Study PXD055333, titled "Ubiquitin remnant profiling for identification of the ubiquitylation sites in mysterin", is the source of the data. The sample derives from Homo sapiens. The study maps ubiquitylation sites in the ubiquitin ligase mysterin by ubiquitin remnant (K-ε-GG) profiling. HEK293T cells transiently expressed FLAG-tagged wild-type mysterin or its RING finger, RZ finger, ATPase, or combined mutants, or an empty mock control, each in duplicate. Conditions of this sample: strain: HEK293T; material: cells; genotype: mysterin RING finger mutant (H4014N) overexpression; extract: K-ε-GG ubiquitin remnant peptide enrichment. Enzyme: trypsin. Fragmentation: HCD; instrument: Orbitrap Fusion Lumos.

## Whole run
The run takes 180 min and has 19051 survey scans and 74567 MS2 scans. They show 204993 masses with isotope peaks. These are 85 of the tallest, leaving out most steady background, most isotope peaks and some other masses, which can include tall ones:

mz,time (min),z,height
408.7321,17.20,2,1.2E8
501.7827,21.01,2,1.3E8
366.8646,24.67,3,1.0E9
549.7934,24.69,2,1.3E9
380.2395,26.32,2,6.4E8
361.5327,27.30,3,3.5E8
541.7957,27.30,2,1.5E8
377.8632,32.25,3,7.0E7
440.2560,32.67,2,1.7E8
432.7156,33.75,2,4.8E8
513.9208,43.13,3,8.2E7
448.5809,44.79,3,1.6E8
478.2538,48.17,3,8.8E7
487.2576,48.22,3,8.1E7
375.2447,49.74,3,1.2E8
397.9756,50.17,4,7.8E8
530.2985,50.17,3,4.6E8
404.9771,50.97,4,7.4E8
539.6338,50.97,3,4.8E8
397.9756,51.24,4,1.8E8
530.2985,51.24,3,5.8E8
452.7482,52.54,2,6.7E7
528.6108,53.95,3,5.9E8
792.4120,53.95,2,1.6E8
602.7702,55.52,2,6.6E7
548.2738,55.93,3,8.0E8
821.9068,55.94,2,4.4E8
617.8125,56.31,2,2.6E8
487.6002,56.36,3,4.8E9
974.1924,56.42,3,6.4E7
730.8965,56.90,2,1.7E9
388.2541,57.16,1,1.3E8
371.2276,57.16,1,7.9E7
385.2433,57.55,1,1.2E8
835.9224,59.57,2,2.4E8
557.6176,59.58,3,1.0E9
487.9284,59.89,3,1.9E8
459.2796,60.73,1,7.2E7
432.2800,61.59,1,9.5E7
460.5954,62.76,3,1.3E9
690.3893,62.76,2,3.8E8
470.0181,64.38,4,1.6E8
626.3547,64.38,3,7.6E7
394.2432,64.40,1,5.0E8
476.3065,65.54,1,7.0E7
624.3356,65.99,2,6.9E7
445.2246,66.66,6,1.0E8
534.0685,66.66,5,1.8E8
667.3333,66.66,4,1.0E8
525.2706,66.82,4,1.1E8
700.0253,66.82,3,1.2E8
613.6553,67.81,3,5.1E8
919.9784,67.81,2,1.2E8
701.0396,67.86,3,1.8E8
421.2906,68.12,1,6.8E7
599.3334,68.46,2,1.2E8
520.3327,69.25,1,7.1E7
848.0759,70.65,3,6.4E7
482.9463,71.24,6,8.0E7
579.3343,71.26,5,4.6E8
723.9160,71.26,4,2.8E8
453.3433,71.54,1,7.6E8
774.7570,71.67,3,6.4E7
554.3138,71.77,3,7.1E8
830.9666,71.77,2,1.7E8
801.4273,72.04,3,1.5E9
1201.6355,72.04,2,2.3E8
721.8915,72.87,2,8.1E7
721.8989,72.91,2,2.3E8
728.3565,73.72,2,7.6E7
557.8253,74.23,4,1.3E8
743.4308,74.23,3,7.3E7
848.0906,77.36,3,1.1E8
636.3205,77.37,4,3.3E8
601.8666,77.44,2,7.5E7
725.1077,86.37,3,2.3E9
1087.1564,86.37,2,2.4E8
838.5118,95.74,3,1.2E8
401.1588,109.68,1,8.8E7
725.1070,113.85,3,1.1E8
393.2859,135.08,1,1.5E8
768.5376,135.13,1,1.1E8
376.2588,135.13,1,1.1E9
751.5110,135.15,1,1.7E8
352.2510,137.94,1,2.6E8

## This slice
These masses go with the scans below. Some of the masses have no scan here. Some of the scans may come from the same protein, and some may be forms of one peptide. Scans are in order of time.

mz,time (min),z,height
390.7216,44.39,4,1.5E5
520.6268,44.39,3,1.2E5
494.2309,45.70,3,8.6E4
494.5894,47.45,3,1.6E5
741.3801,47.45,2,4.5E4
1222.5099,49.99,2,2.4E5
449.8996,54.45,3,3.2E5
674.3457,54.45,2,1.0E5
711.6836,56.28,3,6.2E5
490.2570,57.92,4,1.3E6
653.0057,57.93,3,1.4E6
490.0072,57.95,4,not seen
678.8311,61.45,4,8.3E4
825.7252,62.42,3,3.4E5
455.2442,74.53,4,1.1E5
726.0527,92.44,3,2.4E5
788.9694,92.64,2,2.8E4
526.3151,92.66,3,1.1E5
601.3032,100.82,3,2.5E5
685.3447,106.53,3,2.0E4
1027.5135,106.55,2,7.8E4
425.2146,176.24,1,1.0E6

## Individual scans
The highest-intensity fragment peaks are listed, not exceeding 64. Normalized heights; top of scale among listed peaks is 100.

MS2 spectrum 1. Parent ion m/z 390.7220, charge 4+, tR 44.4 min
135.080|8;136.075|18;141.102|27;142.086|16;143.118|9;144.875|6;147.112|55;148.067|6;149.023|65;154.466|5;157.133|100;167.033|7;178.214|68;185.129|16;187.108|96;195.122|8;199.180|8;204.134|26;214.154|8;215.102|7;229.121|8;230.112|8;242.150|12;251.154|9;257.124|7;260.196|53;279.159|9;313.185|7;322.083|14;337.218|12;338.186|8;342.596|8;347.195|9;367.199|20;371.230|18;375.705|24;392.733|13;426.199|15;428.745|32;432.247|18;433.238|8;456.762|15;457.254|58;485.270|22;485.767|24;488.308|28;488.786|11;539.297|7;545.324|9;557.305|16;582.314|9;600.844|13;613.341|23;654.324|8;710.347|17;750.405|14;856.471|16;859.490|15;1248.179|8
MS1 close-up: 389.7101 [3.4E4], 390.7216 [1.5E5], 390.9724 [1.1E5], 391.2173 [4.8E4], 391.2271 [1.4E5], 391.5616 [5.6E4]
Identified fragments: 147.112 y1, 613.341 y4, 750.405 y5, 375.705 y5++, 432.247 y6++, 488.786 y7++, 545.324 y8++, 215.102 b2, 600.844 y9-NH3++, 187.108 a2, 257.124 internal-GAQ, 313.185 internal-AQI
Match: DVGAQILLHSHK[GG]K (95%)

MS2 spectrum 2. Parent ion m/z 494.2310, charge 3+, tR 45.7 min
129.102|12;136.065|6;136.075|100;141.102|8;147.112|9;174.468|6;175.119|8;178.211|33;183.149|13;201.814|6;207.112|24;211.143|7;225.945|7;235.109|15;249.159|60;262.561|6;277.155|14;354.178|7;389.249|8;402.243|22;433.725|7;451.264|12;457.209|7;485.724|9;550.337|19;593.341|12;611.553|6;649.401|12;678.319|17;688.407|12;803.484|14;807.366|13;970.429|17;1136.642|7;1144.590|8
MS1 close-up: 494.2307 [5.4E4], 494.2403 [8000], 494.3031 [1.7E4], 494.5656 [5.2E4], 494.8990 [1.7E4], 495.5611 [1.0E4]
Identified fragments: 147.112 y1, 389.249 y2, 678.319 y4, 807.366 y5, 970.429 y6, 485.724 y6++, 277.155 b2, 129.102 y1-H2O, 249.159 a2, 207.112 internal-YA-CO, 235.109 internal-YA, 136.075 Imm-Y
Match: YLYAYEC[Carbamidomethyl]EK[GG]K (99%)

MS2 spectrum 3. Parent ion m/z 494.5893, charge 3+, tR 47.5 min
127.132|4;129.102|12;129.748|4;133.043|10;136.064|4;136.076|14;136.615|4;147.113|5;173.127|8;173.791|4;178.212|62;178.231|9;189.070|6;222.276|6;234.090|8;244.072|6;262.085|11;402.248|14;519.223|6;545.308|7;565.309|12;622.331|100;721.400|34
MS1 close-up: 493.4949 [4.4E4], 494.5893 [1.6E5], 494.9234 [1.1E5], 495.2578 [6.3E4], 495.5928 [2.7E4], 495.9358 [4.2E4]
Identified fragments: 402.248 y3, 565.309 y4, 622.331 y5, 721.400 y6, 262.085 b2, 519.223 b5, 244.072 b2-H2O, 133.043 a1, 234.090 a2, 136.076 Imm-Y
Match: C[Carbamidomethyl]TLGSK[GG]VGYQVR (99%)

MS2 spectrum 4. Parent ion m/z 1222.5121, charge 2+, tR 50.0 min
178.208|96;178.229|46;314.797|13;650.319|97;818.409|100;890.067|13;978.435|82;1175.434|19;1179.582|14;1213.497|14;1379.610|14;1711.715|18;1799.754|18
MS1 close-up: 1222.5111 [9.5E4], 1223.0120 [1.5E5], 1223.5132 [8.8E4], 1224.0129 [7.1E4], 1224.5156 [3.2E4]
Identified fragments: 650.319 y6, 818.409 y8, 978.435 y9, 1711.715 y16, 1213.497 precursor-H2O++
Match: GGAGNTSTSC[Carbamidomethyl]GDSNSIC[Carbamidomethyl]PAPSTMSK (60%); alternatively none of these (40%)

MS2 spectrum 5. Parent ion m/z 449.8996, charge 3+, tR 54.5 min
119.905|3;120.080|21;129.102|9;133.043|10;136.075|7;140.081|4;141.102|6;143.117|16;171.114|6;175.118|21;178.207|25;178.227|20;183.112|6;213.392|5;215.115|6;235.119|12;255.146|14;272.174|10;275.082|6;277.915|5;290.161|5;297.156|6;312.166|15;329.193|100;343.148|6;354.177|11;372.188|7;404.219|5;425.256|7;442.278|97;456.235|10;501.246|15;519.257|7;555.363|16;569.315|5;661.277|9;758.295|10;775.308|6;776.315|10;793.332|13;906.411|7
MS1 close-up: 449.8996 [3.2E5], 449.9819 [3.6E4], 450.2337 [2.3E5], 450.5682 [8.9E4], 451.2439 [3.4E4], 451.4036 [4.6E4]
Identified fragments: 175.118 y1, 272.174 y2, 329.193 y3, 442.278 y4, 555.363 y5, 372.188 b2, 519.257 b3, 793.332 b5, 906.411 b6, 255.146 y2-NH3, 312.166 y3-NH3, 425.256 y4-NH3, 354.177 b2-H2O, 501.246 b3-H2O, 661.277 b4-H2O, 143.117 internal-IG-CO, 171.114 internal-IG, 275.082 internal-C[Carbamidomethyl]N, 120.080 Imm-F, 133.043 Imm-C(cam)
Match: EK[GG]FC[Carbamidomethyl]NLIGPR (99%)

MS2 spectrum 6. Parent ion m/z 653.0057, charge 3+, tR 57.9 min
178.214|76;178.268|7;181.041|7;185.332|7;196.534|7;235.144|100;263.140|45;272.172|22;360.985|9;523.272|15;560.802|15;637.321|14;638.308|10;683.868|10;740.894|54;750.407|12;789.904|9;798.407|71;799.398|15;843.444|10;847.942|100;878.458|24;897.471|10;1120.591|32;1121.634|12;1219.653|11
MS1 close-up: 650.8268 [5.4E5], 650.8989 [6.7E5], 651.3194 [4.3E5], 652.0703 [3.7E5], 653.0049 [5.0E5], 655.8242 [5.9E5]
Identified fragments: 272.172 y2, 523.272 y4, 637.321 y5, 750.407 y6, 878.458 y7, 1120.591 y8, 560.802 y8++, 1219.653 y9, 683.868 y10++, 740.894 y12++, 798.407 y13++, 847.942 y14++, 897.471 y15++, 263.140 b2, 789.904 y13-NH3++, 235.144 a2
Match: YVVDGGFVK[GG]QLNHNPR (99%)

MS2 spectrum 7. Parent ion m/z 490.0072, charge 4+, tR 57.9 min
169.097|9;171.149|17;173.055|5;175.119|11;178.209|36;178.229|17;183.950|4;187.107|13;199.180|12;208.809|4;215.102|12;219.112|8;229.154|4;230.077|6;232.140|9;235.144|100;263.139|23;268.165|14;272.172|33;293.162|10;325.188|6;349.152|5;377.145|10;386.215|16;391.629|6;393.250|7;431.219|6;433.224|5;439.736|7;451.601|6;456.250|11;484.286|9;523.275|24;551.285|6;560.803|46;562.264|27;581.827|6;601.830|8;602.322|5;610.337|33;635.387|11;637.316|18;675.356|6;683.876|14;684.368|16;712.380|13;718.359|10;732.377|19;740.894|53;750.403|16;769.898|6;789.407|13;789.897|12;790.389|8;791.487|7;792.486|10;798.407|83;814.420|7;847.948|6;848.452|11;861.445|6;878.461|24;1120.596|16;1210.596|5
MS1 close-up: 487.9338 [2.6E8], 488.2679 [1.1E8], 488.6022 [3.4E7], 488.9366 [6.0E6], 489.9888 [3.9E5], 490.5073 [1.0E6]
The same neutral mass as scan 6, in a different charge state and at about the same time. Recurring here: scan 6's y6, y7, y8, y8++, y10++, y12++, y13++ and y14++.
Identified fragments: 175.119 y1, 272.172 y2, 386.215 y3, 523.275 y4, 637.316 y5, 750.403 y6, 878.461 y7, 439.736 y7++, 1120.596 y8, 560.803 y8++, 610.337 y9++, 683.876 y10++, 456.250 y10+++, 712.380 y11++, 740.894 y12++, 798.407 y13++, 847.948 y14++, 263.139 b2, 431.219 y7-NH3++, 601.830 y9-NH3++, 675.356 y10-NH3++, 732.377 y12-NH3++, 789.407 y13-H2O++, 789.897 y13-NH3++, 235.144 a2, 173.055 internal-DG, 187.107 internal-VD-CO, 215.102 internal-VD, 230.077 internal-DGG, 377.145 internal-DGGF, 484.286 internal-K[GG]QL, 848.452 y14++ M+1
Match: YVVDGGFVK[GG]QLNHNPR (99%)

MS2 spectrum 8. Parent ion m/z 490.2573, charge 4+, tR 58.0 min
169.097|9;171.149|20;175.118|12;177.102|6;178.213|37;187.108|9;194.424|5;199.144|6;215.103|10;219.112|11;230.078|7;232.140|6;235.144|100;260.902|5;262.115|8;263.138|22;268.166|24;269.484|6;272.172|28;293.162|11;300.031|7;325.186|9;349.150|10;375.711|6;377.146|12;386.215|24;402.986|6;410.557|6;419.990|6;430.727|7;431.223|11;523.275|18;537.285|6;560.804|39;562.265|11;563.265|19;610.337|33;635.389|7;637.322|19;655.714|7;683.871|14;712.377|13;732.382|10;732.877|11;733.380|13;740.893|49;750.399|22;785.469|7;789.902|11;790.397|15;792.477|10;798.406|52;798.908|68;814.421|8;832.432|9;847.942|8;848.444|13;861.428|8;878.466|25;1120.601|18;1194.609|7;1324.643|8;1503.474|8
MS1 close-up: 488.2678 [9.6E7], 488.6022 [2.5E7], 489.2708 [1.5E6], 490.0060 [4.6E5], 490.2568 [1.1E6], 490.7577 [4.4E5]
Identified fragments: 175.118 y1, 272.172 y2, 386.215 y3, 523.275 y4, 637.322 y5, 750.399 y6, 878.466 y7, 1120.601 y8, 560.804 y8++, 610.337 y9++, 683.871 y10++, 712.377 y11++, 740.893 y12++, 798.406 y13++, 847.942 y14++, 263.138 b2, 733.380 y6-NH3, 861.428 y7-NH3, 431.223 y7-NH3++, 732.382 y12-NH3++, 789.902 y13-NH3++, 235.144 a2, 171.149 internal-VV-CO, 187.108 internal-VD-CO, 199.144 internal-VV, 215.103 internal-VD, 230.078 internal-DGG, 377.146 internal-DGGF, 732.877 y12-NH3++ M+1, 790.397 y13-NH3++ M+1, 798.908 y13++ M+1, 848.444 y14++ M+1
Match: YVVDGGFVK[GG]QLNHNPR with an M+1 precursor (99%)

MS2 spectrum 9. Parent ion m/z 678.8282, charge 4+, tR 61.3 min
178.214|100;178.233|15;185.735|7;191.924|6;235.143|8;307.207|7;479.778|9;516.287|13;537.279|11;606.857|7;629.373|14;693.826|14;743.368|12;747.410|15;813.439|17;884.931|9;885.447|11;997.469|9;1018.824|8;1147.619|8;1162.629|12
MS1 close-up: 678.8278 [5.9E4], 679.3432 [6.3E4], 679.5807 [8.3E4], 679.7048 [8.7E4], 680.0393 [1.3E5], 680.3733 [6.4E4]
Identified fragments: 813.439 y7, 693.826 y12++, 743.368 y13++, 884.931 y15++, 997.469 y16-NH3++, 235.143 a2
Match: VYMGHGGK[GG]PWVSDFSHPHYLAGR (60%); alternatively none of these (40%)

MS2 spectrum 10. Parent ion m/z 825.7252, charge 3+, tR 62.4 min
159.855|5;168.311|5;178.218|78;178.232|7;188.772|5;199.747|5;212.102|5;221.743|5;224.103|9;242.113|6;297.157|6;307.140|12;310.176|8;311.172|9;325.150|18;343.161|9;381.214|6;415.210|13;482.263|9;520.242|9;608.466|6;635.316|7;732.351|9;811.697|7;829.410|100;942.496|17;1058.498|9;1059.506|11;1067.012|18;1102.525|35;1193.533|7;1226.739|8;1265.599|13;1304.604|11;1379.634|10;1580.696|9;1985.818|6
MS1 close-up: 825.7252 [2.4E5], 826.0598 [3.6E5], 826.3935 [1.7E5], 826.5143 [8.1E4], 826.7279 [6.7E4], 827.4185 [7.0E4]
Identified fragments: 310.176 y2, 381.214 y3, 482.263 y4, 732.351 y6, 829.410 y7, 415.210 y7++, 942.496 y8, 1102.525 y9, 1265.599 y10, 1379.634 y11, 1580.696 y13, 1067.012 y17++, 242.113 b3, 343.161 b4, 1058.498 y17-NH3++, 224.103 b3-H2O, 325.150 b4-H2O, 635.316 b7-H2O, 212.102 internal-PN, 311.172 internal-PNV, 520.242 internal-PSYTA
Match: GPSTPNVK[GG]NSNYC[Carbamidomethyl]LPSYTAYK (99%)

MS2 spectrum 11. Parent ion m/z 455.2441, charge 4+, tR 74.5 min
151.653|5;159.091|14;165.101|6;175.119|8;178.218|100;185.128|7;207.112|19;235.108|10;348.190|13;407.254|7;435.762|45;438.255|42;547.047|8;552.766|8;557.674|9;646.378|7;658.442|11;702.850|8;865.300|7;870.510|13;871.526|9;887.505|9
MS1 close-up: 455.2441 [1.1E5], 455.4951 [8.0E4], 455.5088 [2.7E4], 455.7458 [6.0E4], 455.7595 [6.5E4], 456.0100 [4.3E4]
Identified fragments: 175.119 y1, 658.442 y4, 870.510 y6, 435.762 y6++, 235.108 b2, 348.190 b3, 207.112 a2, 159.091 Imm-W
Match: SFLALDWDPDLK[GG]KR (50%); alternatively SFLALDWDPDLKK[GG]R (40%)

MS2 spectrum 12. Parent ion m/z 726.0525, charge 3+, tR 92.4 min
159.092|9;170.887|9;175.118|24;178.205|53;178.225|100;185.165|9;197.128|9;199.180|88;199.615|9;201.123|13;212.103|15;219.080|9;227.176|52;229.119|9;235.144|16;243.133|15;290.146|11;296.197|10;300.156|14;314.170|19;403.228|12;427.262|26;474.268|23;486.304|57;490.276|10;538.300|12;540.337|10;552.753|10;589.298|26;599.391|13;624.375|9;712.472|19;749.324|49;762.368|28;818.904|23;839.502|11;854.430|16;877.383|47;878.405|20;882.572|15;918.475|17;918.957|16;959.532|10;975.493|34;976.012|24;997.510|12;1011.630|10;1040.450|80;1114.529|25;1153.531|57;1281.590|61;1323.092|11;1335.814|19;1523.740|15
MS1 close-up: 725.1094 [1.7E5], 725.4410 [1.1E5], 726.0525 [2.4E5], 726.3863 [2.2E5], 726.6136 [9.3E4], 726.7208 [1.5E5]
Identified fragments: 175.118 y1, 290.146 y2, 403.228 y3, 474.268 y4, 589.298 y5, 749.324 y6, 877.383 y7, 1040.450 y8, 1153.531 y9, 1281.590 y10, 1523.740 y11, 762.368 y11++, 818.904 y12++, 854.430 y13++, 918.957 y14++, 975.493 y15++, 227.176 b2, 540.337 b5, 199.180 a2, 201.123 internal-ID-CO, 229.119 internal-ID, 243.133 internal-LE, 300.156 internal-DAI, 314.170 internal-LEA
Match: LILEALK[GG]QLYQC[Carbamidomethyl]DAIDR (99%)

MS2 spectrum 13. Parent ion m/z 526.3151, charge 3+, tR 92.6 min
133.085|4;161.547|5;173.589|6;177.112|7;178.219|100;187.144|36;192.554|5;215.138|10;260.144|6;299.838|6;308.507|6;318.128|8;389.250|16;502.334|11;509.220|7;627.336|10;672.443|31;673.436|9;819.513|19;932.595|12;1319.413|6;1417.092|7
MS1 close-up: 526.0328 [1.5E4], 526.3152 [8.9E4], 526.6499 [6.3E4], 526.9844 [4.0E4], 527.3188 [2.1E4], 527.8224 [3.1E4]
Identified fragments: 389.250 y2, 502.334 y3, 672.443 y5, 819.513 y6, 932.595 y7, 215.138 b2, 627.336 b6-H2O, 187.144 a2, 318.128 internal-TTD
Match: TLTTDILFGLLK[GG]K (95%)

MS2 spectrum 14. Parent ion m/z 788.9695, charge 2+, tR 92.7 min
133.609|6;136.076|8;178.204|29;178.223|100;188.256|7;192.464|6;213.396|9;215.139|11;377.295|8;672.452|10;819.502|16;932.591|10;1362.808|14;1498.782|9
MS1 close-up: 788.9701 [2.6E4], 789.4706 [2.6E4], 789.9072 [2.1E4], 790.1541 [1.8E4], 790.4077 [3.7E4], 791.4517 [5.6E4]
The same neutral mass as scan 13, in a different charge state and at about the same time. Shared peaks include that scan's b2, y5, y6 and y7.
Identified fragments: 672.452 y5, 819.502 y6, 932.591 y7, 1362.808 y11, 215.139 b2
Match: TLTTDILFGLLK[GG]K (85%); alternatively TLTTDILFGLLKK[GG] (5%)

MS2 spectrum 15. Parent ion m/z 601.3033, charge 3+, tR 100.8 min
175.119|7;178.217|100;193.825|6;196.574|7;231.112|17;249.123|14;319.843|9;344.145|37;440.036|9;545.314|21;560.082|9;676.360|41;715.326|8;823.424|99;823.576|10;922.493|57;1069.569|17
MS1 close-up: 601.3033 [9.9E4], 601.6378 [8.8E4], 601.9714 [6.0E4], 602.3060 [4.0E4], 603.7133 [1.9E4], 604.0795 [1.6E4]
Identified fragments: 175.119 y1, 545.314 y3, 676.360 y4, 823.424 y5, 922.493 y6, 1069.569 y7, 715.326 b6-H2O, 249.123 a2, 344.145 internal-LDD
Match: EFLDDLFVFMQK[GG]R (99%)

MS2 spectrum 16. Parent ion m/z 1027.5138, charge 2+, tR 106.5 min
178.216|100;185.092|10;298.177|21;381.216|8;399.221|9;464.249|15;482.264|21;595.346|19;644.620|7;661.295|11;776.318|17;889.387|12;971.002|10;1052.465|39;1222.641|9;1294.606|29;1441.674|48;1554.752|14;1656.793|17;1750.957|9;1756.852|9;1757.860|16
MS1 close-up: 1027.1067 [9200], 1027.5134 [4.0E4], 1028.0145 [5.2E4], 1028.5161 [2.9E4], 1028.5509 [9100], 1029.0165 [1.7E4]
Identified fragments: 661.295 y5, 776.318 y6, 1052.465 y8, 1294.606 y9, 1441.674 y10, 1554.752 y11, 1756.852 y13, 185.092 b2, 298.177 b3, 399.221 b4, 381.216 b4-H2O, 482.264 b5-H2O, 595.346 b6-H2O, 1757.860 y13 M+1
Match: [Acetyl]-AALTTLFK[GG]YIDENQDR (99%)

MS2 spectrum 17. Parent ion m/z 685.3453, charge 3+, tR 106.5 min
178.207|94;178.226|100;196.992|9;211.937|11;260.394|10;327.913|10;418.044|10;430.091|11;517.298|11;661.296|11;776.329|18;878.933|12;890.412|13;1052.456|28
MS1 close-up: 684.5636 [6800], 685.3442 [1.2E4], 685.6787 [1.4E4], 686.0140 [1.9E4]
The same neutral mass as scan 16, in a different charge state and at about the same time. The peaks in common include scan 16's y5, y6 and y8.
Identified fragments: 661.296 y5, 776.329 y6, 1052.456 y8, 878.933 y13++
Match: [Acetyl]-AALTTLFK[GG]YIDENQDR (90%)

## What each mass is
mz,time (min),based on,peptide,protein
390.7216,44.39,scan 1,DVGAQILLHSHK[GG]K,CNDP2
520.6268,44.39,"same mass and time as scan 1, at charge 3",DVGAQILLHSHK[GG]K,CNDP2
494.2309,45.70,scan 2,YLYAYEC[Carbamidomethyl]EK[GG]K,ARID3B
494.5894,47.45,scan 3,C[Carbamidomethyl]TLGSK[GG]VGYQVR,DHX40
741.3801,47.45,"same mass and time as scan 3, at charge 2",C[Carbamidomethyl]TLGSK[GG]VGYQVR,DHX40
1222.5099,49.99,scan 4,GGAGNTSTSC[Carbamidomethyl]GDSNSIC[Carbamidomethyl]PAPSTMSK (uncertain),"RPIA, if the peptide is right"
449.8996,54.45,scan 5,EK[GG]FC[Carbamidomethyl]NLIGPR,DHX40
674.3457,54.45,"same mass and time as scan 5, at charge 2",EK[GG]FC[Carbamidomethyl]NLIGPR,DHX40
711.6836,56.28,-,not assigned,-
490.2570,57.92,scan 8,YVVDGGFVK[GG]QLNHNPR with an M+1 precursor,DHX40
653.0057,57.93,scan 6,YVVDGGFVK[GG]QLNHNPR,DHX40
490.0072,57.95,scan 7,YVVDGGFVK[GG]QLNHNPR,DHX40
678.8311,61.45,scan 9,VYMGHGGK[GG]PWVSDFSHPHYLAGR (uncertain),"CNDP2, if the peptide is right"
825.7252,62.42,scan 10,GPSTPNVK[GG]NSNYC[Carbamidomethyl]LPSYTAYK,a variant or close relative of USP15
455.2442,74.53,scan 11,SFLALDWDPDLK[GG]KR (site uncertain),USP15
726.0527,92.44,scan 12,LILEALK[GG]QLYQC[Carbamidomethyl]DAIDR,DHX40
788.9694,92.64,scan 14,TLTTDILFGLLK[GG]K (site uncertain),DHX40
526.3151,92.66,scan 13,TLTTDILFGLLK[GG]K,DHX40
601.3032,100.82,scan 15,EFLDDLFVFMQK[GG]R,ARID3B
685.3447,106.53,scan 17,[Acetyl]-AALTTLFK[GG]YIDENQDR,CNDP2
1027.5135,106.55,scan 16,[Acetyl]-AALTTLFK[GG]YIDENQDR,CNDP2
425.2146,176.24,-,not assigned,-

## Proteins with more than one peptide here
- Scans 1, 16 and 17: 2 peptides of Cytosolic non-specific dipeptidase (CNDP2, Q96KP4). These scans cover residues 2-17 and 290-302 of its 475 residues. Scan 9 may belong here too.
- Scans 2 and 15: 2 peptides of AT-rich interactive domain-containing protein 3B (ARID3B, Q8IVW6). These scans cover residues 220-232 and 298-307 of its 561 residues.
- Scans 3, 5, 6, 7, 8, 12, 13 and 14: 5 peptides of Probable ATP-dependent RNA helicase DHX40 (DHX40, Q8IX18). These scans cover residues 124-135, 179-191, 239-248, 359-374 and 459-475 of its 779 residues.
- Scans 10 and 11: 2 peptides of Ubiquitin carboxyl-terminal hydrolase 15 (USP15, Q9Y4E8) or of its close relatives.